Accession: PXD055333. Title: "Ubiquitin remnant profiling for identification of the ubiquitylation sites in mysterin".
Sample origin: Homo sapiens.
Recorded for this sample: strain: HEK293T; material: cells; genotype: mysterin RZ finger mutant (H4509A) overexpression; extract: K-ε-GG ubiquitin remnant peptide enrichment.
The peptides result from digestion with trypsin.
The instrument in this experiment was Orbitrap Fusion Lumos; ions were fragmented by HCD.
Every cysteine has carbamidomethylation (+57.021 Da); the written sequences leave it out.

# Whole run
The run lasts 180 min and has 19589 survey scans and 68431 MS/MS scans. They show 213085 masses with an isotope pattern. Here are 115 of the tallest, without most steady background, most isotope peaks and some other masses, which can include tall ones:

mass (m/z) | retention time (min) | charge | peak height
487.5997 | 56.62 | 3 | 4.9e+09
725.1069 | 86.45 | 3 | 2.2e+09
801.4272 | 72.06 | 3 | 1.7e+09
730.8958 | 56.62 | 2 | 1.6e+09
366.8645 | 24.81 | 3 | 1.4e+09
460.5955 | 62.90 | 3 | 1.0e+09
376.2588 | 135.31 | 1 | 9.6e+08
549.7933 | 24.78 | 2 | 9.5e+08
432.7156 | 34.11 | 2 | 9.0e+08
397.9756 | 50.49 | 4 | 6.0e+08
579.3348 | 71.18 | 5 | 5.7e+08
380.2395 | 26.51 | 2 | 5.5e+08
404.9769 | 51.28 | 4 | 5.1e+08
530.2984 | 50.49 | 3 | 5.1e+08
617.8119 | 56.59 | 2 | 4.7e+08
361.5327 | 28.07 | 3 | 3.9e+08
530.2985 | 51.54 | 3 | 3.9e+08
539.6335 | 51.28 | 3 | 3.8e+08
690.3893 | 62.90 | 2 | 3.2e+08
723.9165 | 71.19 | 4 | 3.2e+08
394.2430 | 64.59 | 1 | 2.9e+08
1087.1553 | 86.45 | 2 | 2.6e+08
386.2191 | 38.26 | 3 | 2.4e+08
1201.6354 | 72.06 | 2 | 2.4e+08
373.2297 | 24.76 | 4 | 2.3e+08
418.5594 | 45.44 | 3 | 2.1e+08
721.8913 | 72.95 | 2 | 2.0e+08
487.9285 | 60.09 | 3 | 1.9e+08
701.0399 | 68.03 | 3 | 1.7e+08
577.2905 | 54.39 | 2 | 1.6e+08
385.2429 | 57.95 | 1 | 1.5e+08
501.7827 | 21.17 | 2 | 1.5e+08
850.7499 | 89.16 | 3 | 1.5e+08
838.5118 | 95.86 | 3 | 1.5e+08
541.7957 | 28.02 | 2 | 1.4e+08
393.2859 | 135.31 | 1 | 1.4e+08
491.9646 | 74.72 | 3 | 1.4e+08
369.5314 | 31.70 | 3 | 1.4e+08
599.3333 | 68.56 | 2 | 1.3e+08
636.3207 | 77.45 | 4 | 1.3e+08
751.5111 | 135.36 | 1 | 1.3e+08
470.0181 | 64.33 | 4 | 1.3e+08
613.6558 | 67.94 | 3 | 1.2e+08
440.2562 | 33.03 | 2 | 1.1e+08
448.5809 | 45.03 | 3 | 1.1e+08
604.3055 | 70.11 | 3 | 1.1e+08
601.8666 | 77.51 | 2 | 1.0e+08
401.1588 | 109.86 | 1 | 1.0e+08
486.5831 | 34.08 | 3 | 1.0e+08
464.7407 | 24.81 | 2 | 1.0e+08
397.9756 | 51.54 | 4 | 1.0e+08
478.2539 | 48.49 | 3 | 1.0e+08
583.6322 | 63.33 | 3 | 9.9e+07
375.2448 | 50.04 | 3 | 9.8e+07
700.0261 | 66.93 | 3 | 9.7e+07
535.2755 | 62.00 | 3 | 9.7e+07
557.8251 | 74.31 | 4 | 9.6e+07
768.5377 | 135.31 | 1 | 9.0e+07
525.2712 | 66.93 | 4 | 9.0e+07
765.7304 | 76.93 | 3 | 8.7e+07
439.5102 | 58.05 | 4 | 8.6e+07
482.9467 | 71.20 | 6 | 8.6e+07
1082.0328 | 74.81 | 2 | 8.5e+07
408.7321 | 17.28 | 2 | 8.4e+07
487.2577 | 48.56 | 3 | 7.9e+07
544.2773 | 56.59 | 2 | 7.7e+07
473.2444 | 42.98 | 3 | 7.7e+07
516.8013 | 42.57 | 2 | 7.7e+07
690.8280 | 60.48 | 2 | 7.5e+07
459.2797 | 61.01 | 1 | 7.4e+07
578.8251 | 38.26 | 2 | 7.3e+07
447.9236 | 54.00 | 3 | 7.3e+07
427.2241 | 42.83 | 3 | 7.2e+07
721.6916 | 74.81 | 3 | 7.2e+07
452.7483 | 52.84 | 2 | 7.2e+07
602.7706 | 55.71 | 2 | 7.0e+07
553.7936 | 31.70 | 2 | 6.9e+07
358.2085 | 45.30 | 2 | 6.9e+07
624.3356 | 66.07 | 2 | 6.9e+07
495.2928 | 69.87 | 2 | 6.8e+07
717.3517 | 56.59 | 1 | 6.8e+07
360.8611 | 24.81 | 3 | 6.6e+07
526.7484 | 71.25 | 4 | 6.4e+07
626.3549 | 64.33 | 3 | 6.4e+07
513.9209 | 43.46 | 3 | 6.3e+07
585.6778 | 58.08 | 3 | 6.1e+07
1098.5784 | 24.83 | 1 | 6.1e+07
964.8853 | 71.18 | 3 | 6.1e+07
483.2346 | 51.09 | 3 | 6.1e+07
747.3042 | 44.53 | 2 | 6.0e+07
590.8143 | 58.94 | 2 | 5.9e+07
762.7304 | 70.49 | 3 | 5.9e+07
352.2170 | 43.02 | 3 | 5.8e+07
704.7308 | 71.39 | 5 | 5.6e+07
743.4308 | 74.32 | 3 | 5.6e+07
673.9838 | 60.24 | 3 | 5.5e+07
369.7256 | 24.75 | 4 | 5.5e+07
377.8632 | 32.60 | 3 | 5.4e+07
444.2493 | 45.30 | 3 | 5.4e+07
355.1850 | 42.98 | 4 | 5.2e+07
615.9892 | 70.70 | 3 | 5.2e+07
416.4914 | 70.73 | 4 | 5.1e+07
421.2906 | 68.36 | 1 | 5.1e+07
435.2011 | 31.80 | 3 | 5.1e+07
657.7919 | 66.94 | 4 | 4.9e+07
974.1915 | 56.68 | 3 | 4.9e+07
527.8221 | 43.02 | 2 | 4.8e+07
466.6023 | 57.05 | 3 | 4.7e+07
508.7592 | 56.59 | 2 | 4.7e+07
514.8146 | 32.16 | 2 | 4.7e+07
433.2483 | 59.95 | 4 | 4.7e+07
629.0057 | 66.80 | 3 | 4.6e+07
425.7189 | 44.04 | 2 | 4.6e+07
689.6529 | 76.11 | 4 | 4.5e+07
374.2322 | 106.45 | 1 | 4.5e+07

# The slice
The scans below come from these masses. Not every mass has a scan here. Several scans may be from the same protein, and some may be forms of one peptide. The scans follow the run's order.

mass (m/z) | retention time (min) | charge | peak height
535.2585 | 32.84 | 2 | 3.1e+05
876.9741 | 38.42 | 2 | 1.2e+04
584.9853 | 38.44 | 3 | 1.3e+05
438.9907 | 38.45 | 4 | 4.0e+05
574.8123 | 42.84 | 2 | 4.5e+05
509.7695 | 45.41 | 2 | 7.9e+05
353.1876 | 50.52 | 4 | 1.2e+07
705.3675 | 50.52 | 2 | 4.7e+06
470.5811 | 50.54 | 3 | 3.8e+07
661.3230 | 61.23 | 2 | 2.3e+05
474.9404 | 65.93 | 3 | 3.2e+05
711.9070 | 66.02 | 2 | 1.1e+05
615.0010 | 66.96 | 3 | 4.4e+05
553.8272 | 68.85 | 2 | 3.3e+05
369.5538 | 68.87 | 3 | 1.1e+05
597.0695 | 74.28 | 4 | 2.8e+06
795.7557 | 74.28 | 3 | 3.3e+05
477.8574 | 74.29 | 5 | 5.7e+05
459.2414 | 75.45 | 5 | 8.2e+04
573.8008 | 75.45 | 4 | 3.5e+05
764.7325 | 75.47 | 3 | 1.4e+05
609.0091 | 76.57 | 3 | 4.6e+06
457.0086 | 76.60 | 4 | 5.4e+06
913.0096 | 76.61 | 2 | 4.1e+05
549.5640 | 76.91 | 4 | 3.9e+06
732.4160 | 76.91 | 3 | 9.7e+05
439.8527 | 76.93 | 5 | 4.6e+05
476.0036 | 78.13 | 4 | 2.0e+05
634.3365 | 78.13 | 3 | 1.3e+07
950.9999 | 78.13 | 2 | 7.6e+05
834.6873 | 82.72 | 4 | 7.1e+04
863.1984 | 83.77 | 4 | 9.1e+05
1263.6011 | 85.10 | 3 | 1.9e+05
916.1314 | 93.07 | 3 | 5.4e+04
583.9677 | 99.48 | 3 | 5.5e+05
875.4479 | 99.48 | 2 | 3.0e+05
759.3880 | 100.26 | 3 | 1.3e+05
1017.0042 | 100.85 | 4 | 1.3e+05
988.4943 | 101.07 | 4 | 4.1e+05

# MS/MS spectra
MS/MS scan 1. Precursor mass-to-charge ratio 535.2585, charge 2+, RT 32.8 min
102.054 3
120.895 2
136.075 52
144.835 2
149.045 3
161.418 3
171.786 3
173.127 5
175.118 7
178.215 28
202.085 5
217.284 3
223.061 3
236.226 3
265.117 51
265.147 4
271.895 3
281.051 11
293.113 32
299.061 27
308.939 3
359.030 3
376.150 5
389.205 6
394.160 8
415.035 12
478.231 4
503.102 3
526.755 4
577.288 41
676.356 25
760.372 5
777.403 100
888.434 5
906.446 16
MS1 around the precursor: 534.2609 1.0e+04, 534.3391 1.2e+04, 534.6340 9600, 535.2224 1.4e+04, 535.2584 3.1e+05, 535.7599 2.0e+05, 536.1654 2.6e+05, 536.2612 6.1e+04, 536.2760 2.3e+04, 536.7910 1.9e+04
Interpretation: YETVCK[GG]R
Chance of being right: 99%
Labelled peaks:
- 777.403: y5
- 136.075: Y immonium
- 265.117: a2
- 577.288: y3
- 293.113: b2
- 676.356: y4
- 906.446: y6
- 394.160: b3
- 175.118: y1
- 389.205: y5^2
- 888.434: y6-18
- 376.150: b3-18
- 760.372: y5-17
- 102.054: E immonium

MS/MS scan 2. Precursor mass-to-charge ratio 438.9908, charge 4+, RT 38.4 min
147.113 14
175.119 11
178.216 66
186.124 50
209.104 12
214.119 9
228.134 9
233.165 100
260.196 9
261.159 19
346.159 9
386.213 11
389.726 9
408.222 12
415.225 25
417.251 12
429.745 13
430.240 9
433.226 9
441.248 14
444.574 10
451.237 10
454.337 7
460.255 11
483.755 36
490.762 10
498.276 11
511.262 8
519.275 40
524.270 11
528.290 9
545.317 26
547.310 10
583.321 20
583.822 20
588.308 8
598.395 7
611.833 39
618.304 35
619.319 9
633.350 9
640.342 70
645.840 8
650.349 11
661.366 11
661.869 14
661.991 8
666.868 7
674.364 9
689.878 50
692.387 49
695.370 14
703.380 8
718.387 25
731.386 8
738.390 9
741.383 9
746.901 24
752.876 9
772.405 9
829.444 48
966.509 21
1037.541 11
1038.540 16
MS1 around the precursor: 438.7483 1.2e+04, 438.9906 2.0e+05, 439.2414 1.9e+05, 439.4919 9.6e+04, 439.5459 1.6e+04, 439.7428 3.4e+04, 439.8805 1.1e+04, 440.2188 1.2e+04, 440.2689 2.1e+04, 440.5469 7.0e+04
Interpretation: FINVK[GG]AHHFQK[GG]R
Chance of being right: 90%
Labelled peaks:
- 233.165: a2
- 640.342: y8^2
- 689.878: y9^2
- 186.124: int(NV-28)
- 692.387: y4
- 829.444: y5
- 519.275: y7^2
- 483.755: y6^2
- 545.317: y3
- 415.225: y5^2
- 746.901: y10^2
- 966.509: y6
- 261.159: b2
- 209.104: int(AH)
- 175.119: y1
- 1037.541: y7
- 460.255: y9^3
- 738.390: y10-17^2
- 228.134: int(IN)
- 528.290: y3-17
- 214.119: int(NV)

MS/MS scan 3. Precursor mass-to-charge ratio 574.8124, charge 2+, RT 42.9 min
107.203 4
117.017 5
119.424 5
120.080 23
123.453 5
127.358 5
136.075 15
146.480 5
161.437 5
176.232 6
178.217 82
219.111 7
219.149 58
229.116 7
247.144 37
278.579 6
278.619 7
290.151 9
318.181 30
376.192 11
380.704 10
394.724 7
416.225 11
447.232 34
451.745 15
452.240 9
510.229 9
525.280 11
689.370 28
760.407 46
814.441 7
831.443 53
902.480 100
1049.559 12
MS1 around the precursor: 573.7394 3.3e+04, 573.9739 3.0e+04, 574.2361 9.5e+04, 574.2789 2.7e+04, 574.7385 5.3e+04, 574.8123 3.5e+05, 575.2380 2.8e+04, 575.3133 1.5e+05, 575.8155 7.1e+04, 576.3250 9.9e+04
Interpretation: VFAAAK[GG]ASNR
Chance of being right: 99%
Labelled peaks:
- 902.480: y8
- 219.149: a2
- 831.443: y7
- 760.407: y6
- 247.144: b2
- 447.232: y4
- 318.181: b3
- 689.370: y5
- 120.080: F immonium
- 451.745: y8^2
- 376.192: y3
- 525.280: y9^2
- 416.225: y7^2
- 380.704: y6^2
- 290.151: int(FAA)
- 219.111: int(FA)

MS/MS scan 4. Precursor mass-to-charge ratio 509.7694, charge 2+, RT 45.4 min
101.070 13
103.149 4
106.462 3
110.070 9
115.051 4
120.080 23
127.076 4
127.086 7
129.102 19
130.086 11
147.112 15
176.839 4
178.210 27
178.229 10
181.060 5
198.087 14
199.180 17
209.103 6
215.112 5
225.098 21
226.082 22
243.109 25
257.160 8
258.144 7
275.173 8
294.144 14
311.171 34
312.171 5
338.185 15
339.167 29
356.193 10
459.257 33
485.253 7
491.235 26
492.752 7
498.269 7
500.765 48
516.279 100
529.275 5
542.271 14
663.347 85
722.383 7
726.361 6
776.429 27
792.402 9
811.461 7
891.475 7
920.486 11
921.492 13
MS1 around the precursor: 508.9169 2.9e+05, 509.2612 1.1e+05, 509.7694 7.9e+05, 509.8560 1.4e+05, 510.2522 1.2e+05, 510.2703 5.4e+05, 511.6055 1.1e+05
Interpretation: QNIFGPSQK
Chance of being right: 99%
Labelled peaks:
- 516.279: y5
- 663.347: y6
- 500.765: parent-18^2
- 459.257: y4
- 339.167: b3-17
- 776.429: y7
- 243.109: b2
- 120.080: F immonium
- 226.082: b2-17
- 225.098: b2-18
- 129.102: y1-18
- 147.112: y1
- 338.185: b3-18
- 542.271: b5-18
- 101.070: a1
- 130.086: y1-17
- 356.193: b3
- 257.160: y2-18
- 275.173: y2
- 485.253: b4-18
- 498.269: y5-18
- 258.144: y2-17
- 726.361: b7-18
- 215.112: a2

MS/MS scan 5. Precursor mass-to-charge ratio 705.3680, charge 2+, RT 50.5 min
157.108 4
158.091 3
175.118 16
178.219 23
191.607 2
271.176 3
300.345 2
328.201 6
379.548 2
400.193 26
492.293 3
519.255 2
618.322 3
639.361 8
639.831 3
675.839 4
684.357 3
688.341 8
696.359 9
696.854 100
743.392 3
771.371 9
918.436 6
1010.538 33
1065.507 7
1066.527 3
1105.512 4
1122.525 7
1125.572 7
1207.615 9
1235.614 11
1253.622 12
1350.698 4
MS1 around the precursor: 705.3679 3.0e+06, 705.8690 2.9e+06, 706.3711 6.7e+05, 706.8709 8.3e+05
Interpretation: RQDK[GG]EFFGLR
Chance of being right: 99%
Labelled peaks:
- 696.854: parent-17^2
- 1010.538: y7
- 400.193: b3
- 175.118: y1
- 1253.622: y9
- 1235.614: b9
- 1207.615: a9
- 696.359: parent-18^2
- 771.371: b5
- 639.361: y5
- 1122.525: b8
- 1065.507: b7
- 1125.572: y8
- 918.436: b6
- 328.201: y3-17
- 157.108: y1-18
- 1105.512: b8-17
- 492.293: y4
- 158.091: y1-17
- 271.176: y2-17
- 519.255: int(K[GG]EF)

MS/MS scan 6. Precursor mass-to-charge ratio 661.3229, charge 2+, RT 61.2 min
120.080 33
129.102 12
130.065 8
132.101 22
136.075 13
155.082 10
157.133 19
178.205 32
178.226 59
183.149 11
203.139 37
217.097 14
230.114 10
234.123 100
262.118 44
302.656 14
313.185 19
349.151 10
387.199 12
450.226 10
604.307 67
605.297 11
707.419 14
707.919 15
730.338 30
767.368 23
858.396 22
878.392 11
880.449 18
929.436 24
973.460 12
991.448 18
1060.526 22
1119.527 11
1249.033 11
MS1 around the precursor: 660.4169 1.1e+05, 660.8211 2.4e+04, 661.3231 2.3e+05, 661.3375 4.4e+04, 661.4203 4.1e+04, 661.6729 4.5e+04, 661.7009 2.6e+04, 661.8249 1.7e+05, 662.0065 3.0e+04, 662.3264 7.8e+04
Interpretation: NFSGK[GG]DDIQAL
Chance of being right: 99%
Labelled peaks:
- 234.123: a2
- 604.307: y10^2
- 262.118: b2
- 203.139: y2
- 120.080: F immonium
- 132.101: y1
- 1060.526: y9
- 313.185: y3-18
- 991.448: b8
- 387.199: int(SGK[GG])
- 450.226: y7-17^2
- 349.151: b3

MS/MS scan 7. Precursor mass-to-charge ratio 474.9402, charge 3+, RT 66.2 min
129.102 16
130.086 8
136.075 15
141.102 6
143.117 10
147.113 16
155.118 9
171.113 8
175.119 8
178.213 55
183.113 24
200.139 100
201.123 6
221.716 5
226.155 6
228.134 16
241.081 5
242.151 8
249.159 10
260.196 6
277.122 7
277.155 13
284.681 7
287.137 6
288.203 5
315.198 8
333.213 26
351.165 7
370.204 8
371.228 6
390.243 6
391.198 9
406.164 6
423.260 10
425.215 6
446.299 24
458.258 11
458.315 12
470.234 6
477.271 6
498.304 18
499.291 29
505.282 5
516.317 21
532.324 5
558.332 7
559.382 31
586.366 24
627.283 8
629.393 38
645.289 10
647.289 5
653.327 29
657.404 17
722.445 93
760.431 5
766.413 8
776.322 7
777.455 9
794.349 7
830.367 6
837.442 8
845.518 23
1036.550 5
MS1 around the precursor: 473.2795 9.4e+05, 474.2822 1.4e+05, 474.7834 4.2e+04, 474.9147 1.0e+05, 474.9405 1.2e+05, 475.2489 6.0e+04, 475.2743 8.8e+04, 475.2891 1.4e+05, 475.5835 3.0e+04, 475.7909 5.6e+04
Interpretation: KPSPQDIAQAVLR
Chance of being right: 90%
Labelled peaks:
- 653.327: b6
- 586.366: y5
- 657.404: y6
- 458.315: y4
- 175.119: y1
- 837.442: b8
- 766.413: b7
- 226.155: b2
- 288.203: y2
- 1036.550: b10
Further peaks fit a co-eluting peptide: NLYIISVK, charge 2, m/z 475.29; its peaks: y1 147.113, b2 228.134, y3 333.213, b3 391.198, y4 446.299, y5 559.382, y6 722.445

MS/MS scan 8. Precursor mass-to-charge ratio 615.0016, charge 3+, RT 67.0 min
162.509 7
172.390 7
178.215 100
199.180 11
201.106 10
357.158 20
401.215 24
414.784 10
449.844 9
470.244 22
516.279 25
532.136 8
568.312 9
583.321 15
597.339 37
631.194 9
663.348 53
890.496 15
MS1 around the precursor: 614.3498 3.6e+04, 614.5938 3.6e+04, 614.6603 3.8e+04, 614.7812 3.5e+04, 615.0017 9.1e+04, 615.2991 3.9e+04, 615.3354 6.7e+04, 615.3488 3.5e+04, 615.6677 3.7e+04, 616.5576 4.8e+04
Interpretation: PMQLIK[GG]QNIFGPSQK
Chance of being right: 90%
Labelled peaks:
- 663.348: y6
- 516.279: y5
- 470.244: b4
- 357.158: b3
- 201.106: a2

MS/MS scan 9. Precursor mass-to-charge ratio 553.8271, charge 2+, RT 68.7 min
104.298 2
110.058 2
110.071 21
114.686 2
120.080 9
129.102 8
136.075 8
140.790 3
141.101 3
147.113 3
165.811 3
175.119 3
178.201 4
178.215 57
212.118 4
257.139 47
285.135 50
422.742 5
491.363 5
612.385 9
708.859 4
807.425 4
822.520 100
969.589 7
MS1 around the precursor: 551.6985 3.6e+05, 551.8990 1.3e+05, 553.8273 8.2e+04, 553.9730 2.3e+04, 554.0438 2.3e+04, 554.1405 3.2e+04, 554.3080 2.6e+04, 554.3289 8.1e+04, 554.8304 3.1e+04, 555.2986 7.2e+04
Interpretation: HFPIPLINR
Chance of being right: 98%
Labelled peaks:
- 822.520: y7
- 285.135: b2
- 257.139: a2
- 110.071: H immonium
- 120.080: F immonium
- 612.385: y5
- 969.589: y8
- 175.119: y1

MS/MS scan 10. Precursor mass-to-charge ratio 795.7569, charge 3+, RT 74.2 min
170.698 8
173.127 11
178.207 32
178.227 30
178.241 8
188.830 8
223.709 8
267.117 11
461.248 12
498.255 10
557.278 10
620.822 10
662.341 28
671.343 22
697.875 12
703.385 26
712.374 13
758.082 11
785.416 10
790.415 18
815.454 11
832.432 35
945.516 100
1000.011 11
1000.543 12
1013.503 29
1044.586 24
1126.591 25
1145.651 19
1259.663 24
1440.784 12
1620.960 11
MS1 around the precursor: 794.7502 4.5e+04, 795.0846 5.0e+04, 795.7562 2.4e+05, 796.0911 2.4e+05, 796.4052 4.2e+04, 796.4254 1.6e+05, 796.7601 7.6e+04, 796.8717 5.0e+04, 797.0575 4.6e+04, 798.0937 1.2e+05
Interpretation: LEK[GG]HYLDINTVLEK[GG]WQK
Chance of being right: 90%
Labelled peaks:
- 945.516: y6
- 832.432: y5
- 1013.503: b7
- 662.341: b10-18^2
- 703.385: y4
- 1126.591: b8
- 1044.586: y7
- 1259.663: y9
- 671.343: b10^2
- 712.374: b11-17^2
- 461.248: y3
- 620.822: b9^2
- 498.255: b7-18^2

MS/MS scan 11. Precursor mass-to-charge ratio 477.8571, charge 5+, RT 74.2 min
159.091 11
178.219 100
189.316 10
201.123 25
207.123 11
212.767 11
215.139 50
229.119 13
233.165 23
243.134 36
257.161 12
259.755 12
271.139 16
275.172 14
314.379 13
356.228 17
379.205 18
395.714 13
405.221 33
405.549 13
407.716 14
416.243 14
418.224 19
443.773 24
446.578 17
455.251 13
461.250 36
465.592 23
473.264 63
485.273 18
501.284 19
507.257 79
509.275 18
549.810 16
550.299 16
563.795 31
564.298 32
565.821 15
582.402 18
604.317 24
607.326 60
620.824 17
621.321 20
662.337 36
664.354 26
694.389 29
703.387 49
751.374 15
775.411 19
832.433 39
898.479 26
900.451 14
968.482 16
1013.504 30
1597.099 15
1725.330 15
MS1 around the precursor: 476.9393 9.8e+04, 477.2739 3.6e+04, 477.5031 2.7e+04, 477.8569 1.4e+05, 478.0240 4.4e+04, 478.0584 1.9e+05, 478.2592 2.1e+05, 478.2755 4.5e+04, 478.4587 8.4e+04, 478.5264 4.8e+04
The same neutral mass as scan 10, at another charge and at about the same time. The peaks in common include that scan's b7, b9^2, y3, y4 and y5.
Interpretation: LEK[GG]HYLDINTVLEK[GG]WQK
Chance of being right: 80%
Labelled peaks:
- 507.257: b7^2
- 473.264: y6^2
- 215.139: a2
- 703.387: y4
- 832.433: y5
- 662.337: b10-18^2
- 243.134: b2
- 461.250: y3
- 564.298: b8^2 iso1
- 563.795: b8^2
- 1013.504: b7
- 898.479: b6
- 201.123: int(TV)
- 604.317: b4-18
- 621.321: b9^2 iso1
- 485.273: b3
- 620.824: b9^2
- 407.716: y5-18^2
- 275.172: y2
- 229.119: int(LD)
- 257.161: y2-18
- 159.091: W immonium

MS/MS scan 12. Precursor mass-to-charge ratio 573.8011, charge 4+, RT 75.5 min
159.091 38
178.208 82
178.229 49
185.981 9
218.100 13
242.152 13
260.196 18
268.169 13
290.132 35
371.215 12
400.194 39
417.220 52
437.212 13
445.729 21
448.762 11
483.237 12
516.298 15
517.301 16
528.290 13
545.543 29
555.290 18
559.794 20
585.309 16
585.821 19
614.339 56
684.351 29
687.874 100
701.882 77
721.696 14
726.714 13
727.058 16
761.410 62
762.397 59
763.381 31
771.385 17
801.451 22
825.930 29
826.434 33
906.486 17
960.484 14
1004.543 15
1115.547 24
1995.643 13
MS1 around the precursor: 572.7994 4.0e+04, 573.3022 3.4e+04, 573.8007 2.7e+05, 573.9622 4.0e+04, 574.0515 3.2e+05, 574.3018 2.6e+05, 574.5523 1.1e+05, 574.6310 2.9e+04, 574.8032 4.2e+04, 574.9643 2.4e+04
Interpretation: RQDK[GG]EFFGLRDYYSLIK
Chance of being right: 90%
Labelled peaks:
- 687.874: y11^2
- 761.410: y12^2
- 614.339: y10^2
- 400.194: b3
- 826.434: y13^2 iso1
- 825.930: y13^2
- 260.196: y2

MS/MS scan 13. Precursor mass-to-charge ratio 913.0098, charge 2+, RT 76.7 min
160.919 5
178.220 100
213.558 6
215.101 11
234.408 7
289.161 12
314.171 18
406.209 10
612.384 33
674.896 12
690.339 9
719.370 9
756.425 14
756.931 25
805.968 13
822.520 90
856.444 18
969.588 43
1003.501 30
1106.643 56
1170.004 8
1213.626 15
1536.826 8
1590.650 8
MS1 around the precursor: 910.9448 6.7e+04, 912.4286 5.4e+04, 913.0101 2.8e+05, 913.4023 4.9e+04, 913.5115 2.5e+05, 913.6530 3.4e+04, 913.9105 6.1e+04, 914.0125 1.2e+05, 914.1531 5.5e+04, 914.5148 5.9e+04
Relative to scan 9, the neutral mass is about 718.37 Da heavier. The peaks in common include scan 9's y5, y7 and y8. Shifted by that mass: that scan's b2 to 1003.501 (b7 here).
Interpretation: DVVYK[GG]HFPIPLINR
Chance of being right: 99%
Labelled peaks:
- 822.520: y7
- 1106.643: y9
- 969.588: y8
- 612.384: y5
- 1003.501: b7
- 756.931: y11^2 iso1
- 314.171: b3
- 856.444: b6
- 1213.626: b9
- 756.425: y11^2
- 805.968: y12^2
- 674.896: y10^2
- 289.161: y2
- 215.101: b2
- 406.209: int(YK[GG])
- 690.339: int(YK[GG]HF)
- 719.370: b5

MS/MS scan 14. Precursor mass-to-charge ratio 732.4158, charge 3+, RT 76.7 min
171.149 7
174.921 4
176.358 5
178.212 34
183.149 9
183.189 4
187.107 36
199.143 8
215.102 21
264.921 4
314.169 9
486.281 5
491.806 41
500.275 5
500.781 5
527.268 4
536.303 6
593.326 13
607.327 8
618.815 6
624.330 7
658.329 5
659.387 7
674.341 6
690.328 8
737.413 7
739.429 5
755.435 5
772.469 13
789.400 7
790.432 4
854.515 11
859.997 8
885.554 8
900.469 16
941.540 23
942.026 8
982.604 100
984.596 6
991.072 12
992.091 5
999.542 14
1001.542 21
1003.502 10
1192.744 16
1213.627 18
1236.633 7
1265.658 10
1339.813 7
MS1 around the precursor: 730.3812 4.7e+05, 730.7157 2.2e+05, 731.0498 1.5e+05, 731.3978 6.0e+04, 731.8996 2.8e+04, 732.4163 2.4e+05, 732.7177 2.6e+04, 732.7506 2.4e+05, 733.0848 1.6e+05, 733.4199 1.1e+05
Relative to scan 13, this peptide measures about 370.22 Da heavier. Shared peaks include scan 13's b2, b3, b7 and b9. Moved by the same mass, divided by the ion's charge: scan 13's y2 to 659.387 (y5 here), y5 to 982.604 (y8 here), y7 to 1192.744 (y10 here), y8 to 1339.813 (y11 here), y10^2 to 859.997 (y13^2 here).
Interpretation: DVVYK[GG]HFPIPLINRLEK
Chance of being right: 99%
Labelled peaks:
- 982.604: y8
- 491.806: y8^2
- 187.107: a2
- 941.540: y14^2
- 215.102: b2
- 1213.627: b9
- 1192.744: y10
- 772.469: y6
- 991.072: y15^2
- 1003.502: b7
- 314.169: b3
- 859.997: y13^2
- 885.554: y7
- 199.143: int(VV)
- 607.327: b9^2
- 171.149: int(VV-28)
- 1339.813: y11
- 659.387: y5
- 624.330: int(K[GG]HFP)
- 755.435: y6-17

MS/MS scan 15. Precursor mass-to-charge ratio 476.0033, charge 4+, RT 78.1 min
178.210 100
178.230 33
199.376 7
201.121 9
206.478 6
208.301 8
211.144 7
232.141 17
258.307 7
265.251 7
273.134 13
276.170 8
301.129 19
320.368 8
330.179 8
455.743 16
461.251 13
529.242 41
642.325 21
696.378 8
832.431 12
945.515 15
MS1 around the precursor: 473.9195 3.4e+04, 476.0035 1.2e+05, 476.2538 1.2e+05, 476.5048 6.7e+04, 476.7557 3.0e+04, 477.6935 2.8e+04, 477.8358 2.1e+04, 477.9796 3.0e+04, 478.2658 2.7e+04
Against scan 10, the neutral mass is about 484.26 Da lighter. Shared peaks include scan 10's y3, y5 and y6. Shifted by that mass: that scan's b7 to 529.242 (b4 here), b8 to 642.325 (b5 here).
Interpretation: HYLDINTVLEK[GG]WQK
Chance of being right: 90%
Labelled peaks:
- 529.242: b4
- 642.325: b5
- 301.129: b2
- 945.515: y6
- 273.134: a2
- 461.251: y3
- 832.431: y5

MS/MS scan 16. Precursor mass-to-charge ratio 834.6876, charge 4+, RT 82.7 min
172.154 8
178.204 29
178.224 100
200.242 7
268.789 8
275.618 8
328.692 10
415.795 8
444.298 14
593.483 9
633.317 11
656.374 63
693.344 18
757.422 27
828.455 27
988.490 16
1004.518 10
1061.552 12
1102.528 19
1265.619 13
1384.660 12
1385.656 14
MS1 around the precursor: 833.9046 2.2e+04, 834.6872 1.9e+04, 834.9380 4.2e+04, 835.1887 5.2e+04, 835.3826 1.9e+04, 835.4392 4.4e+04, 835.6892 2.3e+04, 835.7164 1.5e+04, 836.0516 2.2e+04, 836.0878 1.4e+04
Interpretation: ALTEELHQK[GG]VSEEAKSILLNCATPDAVVR
Chance of being right: 45%
Other possibilities: ALTEELHQKVSEEAK[GG]SILLNCATPDAVVR (45%)
Too few site-determining ions to place the modification firmly.
Labelled peaks (first sequence):
- 656.374: y6
- 757.422: y7
- 828.455: y8
- 1102.528: y10
- 988.490: y9
- 444.298: y4
- 328.692: y6^2
- 1004.518: b17^2

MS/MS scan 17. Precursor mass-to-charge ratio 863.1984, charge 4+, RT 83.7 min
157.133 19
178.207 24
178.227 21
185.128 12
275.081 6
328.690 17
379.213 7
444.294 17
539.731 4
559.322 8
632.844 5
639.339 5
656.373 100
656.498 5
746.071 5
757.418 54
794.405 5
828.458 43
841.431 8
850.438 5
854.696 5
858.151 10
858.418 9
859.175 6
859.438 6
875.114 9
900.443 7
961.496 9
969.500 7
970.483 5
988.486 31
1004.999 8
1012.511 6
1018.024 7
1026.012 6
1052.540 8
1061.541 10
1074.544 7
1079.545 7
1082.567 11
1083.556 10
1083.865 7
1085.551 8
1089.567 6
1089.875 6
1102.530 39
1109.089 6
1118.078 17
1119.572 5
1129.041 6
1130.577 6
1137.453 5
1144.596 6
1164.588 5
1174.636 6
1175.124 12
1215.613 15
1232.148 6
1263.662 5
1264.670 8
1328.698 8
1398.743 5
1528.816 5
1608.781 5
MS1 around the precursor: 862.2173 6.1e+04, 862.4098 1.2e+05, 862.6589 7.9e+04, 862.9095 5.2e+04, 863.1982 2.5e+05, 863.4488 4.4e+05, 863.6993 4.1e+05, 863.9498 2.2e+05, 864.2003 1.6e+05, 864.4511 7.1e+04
Interpretation: ALTEELHQK[GG]VSEEAK[GG]SILLNCATPDAVVR
Chance of being right: 60%
Labelled peaks:
- 656.373: y6
- 757.418: y7
- 828.458: y8
- 1102.530: y10
- 988.486: y9
- 157.133: a2
- 1118.078: b18^2
- 444.294: y4
- 328.690: y6^2
- 1215.613: y11
- 185.128: b2
- 1061.541: b17^2
- 961.496: b15^2
- 559.322: y5
- 1085.551: y19-17^2
- 1052.540: b17-18^2
- 1004.999: b16^2
- 1328.698: y12
- 1264.670: y21^2
- 379.213: y7^2
- 969.500: y24^3
- 275.081: int(NC)
- 1174.636: b19^2
- 1109.089: b18-18^2
- 1012.511: y25^3
- 1164.588: b9
- 1263.662: b10
- 794.405: b7
- 1528.816: y14
- 970.483: y9-18
- 1608.781: b13
- 639.339: b6-18

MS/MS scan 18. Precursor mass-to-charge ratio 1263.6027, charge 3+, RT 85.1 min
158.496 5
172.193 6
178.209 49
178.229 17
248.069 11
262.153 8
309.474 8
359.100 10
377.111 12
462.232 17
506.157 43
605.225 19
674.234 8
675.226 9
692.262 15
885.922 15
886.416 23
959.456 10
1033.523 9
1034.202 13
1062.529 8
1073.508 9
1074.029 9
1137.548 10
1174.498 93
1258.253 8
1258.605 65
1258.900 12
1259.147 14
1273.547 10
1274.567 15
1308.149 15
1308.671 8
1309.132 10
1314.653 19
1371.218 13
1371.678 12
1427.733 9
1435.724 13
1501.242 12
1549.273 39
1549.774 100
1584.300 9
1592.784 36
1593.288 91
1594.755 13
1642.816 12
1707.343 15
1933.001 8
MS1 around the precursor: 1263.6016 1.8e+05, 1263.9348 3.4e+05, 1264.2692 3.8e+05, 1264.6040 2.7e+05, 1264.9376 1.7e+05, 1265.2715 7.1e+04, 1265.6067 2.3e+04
Interpretation: CSEEVSPMQLIK[GG]QNIFGPSQKVPGGEQEDAESR
Chance of being right: 80%
Other possibilities: CSEEVSPMQLIKQNIFGPSQK[GG]VPGGEQEDAESR (10%)
Too few site-determining ions to place the modification firmly.
Labelled peaks (first sequence):
- 1549.774: y27^2 iso1
- 1174.498: y11
- 1593.288: y28^2 iso1
- 1258.605: b21^2
- 506.157: b4
- 1549.273: y27^2
- 1592.784: y28^2
- 886.416: y17^2 iso1
- 605.225: b5
- 1314.653: y23^2
- 462.232: y4
- 1308.149: b22^2
- 885.922: y17^2
- 692.262: b6
- 1274.567: b11
- 1371.218: y24^2
- 377.111: b3
- 248.069: b2
- 1273.547: y12
- 359.100: b3-18
- 959.456: y18^2
- 1584.300: y28-17^2
- 674.234: b6-18
- 262.153: y2

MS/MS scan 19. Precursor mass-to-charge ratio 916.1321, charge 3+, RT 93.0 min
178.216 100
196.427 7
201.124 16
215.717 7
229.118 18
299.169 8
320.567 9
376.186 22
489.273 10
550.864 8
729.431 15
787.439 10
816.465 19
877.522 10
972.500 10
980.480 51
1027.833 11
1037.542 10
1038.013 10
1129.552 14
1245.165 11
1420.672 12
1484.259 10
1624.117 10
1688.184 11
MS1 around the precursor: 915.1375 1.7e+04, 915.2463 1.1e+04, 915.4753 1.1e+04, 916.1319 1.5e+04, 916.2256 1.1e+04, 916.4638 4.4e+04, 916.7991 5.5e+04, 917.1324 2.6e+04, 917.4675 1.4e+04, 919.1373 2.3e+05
Interpretation: DIFLANLPEAK[GG]CSEEVSPMQLIK
Chance of being right: 90%
Labelled peaks:
- 980.480: y16^2
- 376.186: b3
- 816.465: y7
- 229.118: b2
- 201.124: a2
- 729.431: y6
- 1129.552: y19^2
- 1420.672: y12
- 787.439: b7
- 489.273: b4
- 299.169: int(LAN)

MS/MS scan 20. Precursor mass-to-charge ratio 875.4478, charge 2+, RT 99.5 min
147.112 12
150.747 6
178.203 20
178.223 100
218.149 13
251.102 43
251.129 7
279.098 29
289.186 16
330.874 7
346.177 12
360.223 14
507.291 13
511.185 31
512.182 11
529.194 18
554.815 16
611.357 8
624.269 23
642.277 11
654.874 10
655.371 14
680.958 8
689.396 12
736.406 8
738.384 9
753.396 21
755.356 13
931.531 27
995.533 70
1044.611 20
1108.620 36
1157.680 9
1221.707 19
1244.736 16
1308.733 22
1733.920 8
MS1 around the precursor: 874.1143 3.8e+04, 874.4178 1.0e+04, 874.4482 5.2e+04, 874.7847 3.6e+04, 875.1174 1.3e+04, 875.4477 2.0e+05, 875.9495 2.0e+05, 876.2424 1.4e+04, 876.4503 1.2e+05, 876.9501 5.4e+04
Interpretation: DYYSLIK[GG]M[Oxidation]VFAAAK
Chance of being right: 99%
Labelled peaks:
- 995.533: y8
- 251.102: a2
- 1108.620: y9
- 511.185: b4-18
- 279.098: b2
- 931.531: y8-64
- 624.269: b5-18
- 1308.733: y11
- 753.396: y7
- 1221.707: y10
- 529.194: b4
- 289.186: y3
- 554.815: y9^2
- 1244.736: y11-64
- 655.371: y11^2 iso1
- 360.223: y4
- 507.291: y5
- 218.149: y2
- 755.356: b6
- 689.396: y7-64
- 147.112: y1
- 642.277: b5
- 654.874: y11^2
- 611.357: y10^2
- 736.406: y12^2

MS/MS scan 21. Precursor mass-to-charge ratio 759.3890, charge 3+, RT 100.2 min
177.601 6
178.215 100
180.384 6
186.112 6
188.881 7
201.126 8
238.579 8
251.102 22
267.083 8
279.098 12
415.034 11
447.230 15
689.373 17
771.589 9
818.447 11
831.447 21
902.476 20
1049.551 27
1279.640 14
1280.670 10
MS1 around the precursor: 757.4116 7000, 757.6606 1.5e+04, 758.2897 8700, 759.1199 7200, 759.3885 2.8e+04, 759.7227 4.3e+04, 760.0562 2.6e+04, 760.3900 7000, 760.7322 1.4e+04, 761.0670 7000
Interpretation: DYYSLIK[GG]MVFAAAK[GG]ASNR
Chance of being right: 35%
Labelled peaks:
- 1049.551: y9
- 251.102: a2
- 831.447: y7
- 902.476: y8
- 689.373: y5
- 447.230: y4
- 1279.640: y11
- 279.098: b2
- 201.126: int(SL)

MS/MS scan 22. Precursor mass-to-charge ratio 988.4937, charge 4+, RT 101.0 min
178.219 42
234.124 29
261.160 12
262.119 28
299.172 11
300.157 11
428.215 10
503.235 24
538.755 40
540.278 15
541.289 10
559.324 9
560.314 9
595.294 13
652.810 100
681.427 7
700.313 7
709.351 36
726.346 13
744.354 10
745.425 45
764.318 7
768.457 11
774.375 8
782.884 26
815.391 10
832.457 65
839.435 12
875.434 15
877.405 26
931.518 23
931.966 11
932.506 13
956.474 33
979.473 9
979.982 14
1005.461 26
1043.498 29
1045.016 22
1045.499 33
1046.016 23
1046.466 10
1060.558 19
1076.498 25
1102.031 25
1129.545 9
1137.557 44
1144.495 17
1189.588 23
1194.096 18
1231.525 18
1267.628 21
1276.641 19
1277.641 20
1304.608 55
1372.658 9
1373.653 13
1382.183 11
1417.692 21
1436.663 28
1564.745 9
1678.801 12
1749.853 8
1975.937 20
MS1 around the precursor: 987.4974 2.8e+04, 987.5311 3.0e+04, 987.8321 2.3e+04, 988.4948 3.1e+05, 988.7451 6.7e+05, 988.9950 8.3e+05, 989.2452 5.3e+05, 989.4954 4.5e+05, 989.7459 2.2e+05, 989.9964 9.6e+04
Interpretation: NFSGKDDIQALDIFLANLPEAK[GG]CSEEVSPM[Oxidation]QLIK
Chance of being right: 99%
Labelled peaks:
- 652.810: b12^2
- 832.457: y7
- 1304.608: b12
- 745.425: y6
- 1137.557: y19^2
- 538.755: b10^2
- 709.351: b13^2
- 234.124: a2
- 262.119: b2
- 1436.663: y12
- 782.884: b14^2
- 1005.461: b9
- 877.405: b8
- 1102.031: y18^2
- 1076.498: b10
- 503.235: b9^2
- 931.518: y8
- 1189.588: b11
- 1045.016: y17^2
- 1417.692: b13
- 1267.628: y21^2
- 1975.937: y16
- 1277.641: y11 iso1
- 1276.641: y11
- 1060.558: y9
- 1194.096: y20^2
- 540.278: int(PEAK[GG])
- 875.434: y14^2
- 979.982: b18-17^2
- 595.294: b11^2
- 839.435: b15^2
- 1678.801: y13
- 261.160: int(IF)
- 300.157: int(ALD)
- 768.457: y7-64
- 299.172: int(LAN)
- 931.966: b17^2
- 428.215: int(DIQA)
- 979.473: y16-18^2
- 1564.745: b14
- 1372.658: b24-18^2
- 1749.853: y14
- 774.375: b14-17^2
- 764.318: b7
- 681.427: y6-64

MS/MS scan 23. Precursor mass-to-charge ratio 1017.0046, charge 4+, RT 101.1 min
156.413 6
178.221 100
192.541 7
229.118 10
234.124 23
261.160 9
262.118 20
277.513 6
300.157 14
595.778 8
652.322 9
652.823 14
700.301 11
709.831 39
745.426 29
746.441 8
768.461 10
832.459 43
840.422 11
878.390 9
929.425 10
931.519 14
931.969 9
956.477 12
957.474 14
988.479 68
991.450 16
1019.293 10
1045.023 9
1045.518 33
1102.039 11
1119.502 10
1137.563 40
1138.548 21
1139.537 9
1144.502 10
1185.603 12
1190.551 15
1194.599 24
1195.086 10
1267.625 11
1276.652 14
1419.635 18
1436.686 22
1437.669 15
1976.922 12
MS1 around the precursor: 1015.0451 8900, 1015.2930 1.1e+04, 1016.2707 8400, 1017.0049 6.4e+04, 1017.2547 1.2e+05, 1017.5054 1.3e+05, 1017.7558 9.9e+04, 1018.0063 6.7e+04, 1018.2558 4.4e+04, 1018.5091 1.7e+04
Interpretation: NFSGK[GG]DDIQALDIFLANLPEAK[GG]CSEEVSPM[Oxidation]QLIK
Chance of being right: 25%
Labelled peaks:
- 988.479: y16^2
- 832.459: y7
- 1137.563: y19^2
- 709.831: b12^2
- 1045.518: b18^2
- 745.426: y6
- 234.124: a2
- 1436.686: y12
- 262.118: b2
- 1419.635: y12-17
- 991.450: b8
- 1190.551: b10
- 652.823: b11^2 iso1
- 1276.652: y11
- 931.519: y8
- 300.157: int(ALD)
- 1185.603: b21-17^2
- 956.477: y16-64^2
- 1267.625: y21^2
- 1102.039: y18^2
- 1119.502: b9
- 768.461: y7-64
- 229.118: int(DI)
- 1045.023: y17^2
- 931.969: b16^2
- 652.322: b11^2
- 261.160: int(IF)
- 595.778: b10^2

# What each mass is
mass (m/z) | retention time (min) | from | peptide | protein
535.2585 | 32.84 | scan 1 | YETVCK[GG]R | RNF213
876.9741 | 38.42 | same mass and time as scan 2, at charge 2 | FINVK[GG]AHHFQK[GG]R | RNF213
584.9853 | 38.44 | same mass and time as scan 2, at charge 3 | FINVK[GG]AHHFQK[GG]R | RNF213
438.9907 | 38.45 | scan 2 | FINVK[GG]AHHFQK[GG]R | RNF213
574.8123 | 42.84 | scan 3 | VFAAAK[GG]ASNR | RNF213
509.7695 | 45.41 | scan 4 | QNIFGPSQK | RNF213
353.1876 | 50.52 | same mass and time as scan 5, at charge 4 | RQDK[GG]EFFGLR | RNF213
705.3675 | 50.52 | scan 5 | RQDK[GG]EFFGLR | RNF213
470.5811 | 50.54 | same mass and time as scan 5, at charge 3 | RQDK[GG]EFFGLR | RNF213
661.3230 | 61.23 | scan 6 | NFSGK[GG]DDIQAL | RNF213
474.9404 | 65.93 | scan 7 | KPSPQDIAQAVLR | RNF213
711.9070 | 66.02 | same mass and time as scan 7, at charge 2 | KPSPQDIAQAVLR | RNF213
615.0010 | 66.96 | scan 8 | PMQLIK[GG]QNIFGPSQK | RNF213
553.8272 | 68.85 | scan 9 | HFPIPLINR | RNF213
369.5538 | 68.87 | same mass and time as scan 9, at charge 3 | HFPIPLINR | RNF213
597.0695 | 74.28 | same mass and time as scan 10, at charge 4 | LEK[GG]HYLDINTVLEK[GG]WQK | RNF213
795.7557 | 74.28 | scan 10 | LEK[GG]HYLDINTVLEK[GG]WQK | RNF213
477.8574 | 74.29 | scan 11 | LEK[GG]HYLDINTVLEK[GG]WQK (uncertain) | RNF213, if the peptide is right
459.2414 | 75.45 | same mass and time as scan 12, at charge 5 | RQDK[GG]EFFGLRDYYSLIK | RNF213
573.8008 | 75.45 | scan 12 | RQDK[GG]EFFGLRDYYSLIK | RNF213
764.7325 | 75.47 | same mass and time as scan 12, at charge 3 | RQDK[GG]EFFGLRDYYSLIK | RNF213
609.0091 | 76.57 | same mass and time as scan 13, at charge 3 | DVVYK[GG]HFPIPLINR | RNF213
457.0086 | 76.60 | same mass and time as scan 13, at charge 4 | DVVYK[GG]HFPIPLINR | RNF213
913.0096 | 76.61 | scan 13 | DVVYK[GG]HFPIPLINR | RNF213
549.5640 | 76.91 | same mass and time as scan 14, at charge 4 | DVVYK[GG]HFPIPLINRLEK | RNF213
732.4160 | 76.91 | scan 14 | DVVYK[GG]HFPIPLINRLEK | RNF213
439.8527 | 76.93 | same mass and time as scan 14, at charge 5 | DVVYK[GG]HFPIPLINRLEK | RNF213
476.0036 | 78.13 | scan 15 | HYLDINTVLEK[GG]WQK | RNF213
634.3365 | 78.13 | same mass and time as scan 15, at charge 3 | HYLDINTVLEK[GG]WQK | RNF213
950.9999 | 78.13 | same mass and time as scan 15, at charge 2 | HYLDINTVLEK[GG]WQK | RNF213
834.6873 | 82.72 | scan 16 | ALTEELHQK[GG]VSEEAKSILLNCATPDAVVR (site uncertain) | RNF213
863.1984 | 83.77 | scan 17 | ALTEELHQK[GG]VSEEAK[GG]SILLNCATPDAVVR (uncertain) | RNF213, if the peptide is right
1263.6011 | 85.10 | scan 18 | CSEEVSPMQLIK[GG]QNIFGPSQKVPGGEQEDAESR (site uncertain) | RNF213
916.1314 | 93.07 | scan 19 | DIFLANLPEAK[GG]CSEEVSPMQLIK | RNF213
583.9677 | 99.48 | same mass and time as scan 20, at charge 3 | DYYSLIK[GG]M[Oxidation]VFAAAK | RNF213
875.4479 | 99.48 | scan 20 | DYYSLIK[GG]M[Oxidation]VFAAAK | RNF213
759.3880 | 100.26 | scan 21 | DYYSLIK[GG]MVFAAAK[GG]ASNR (only a guess) | RNF213, if the peptide is right
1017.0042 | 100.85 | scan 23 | NFSGK[GG]DDIQALDIFLANLPEAK[GG]CSEEVSPM[Oxidation]QLIK (only a guess) | RNF213, if the peptide is right
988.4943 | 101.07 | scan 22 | NFSGKDDIQALDIFLANLPEAK[GG]CSEEVSPM[Oxidation]QLIK | RNF213

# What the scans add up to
- Scans 1, 2, 3, 4, 5, 6, 7, 8, 9, 10, 12, 13, 14, 15, 16, 18, 19, 20 and 22: 19 peptides of E3 ubiquitin-protein ligase RNF213 (RNF213, Q63HN8). These scans cover residues 2939-3040, 3155-3185, 3198-3209 and 3241-3269 of its 5207 residues. Scans 11, 17, 21 and 23 may belong here too.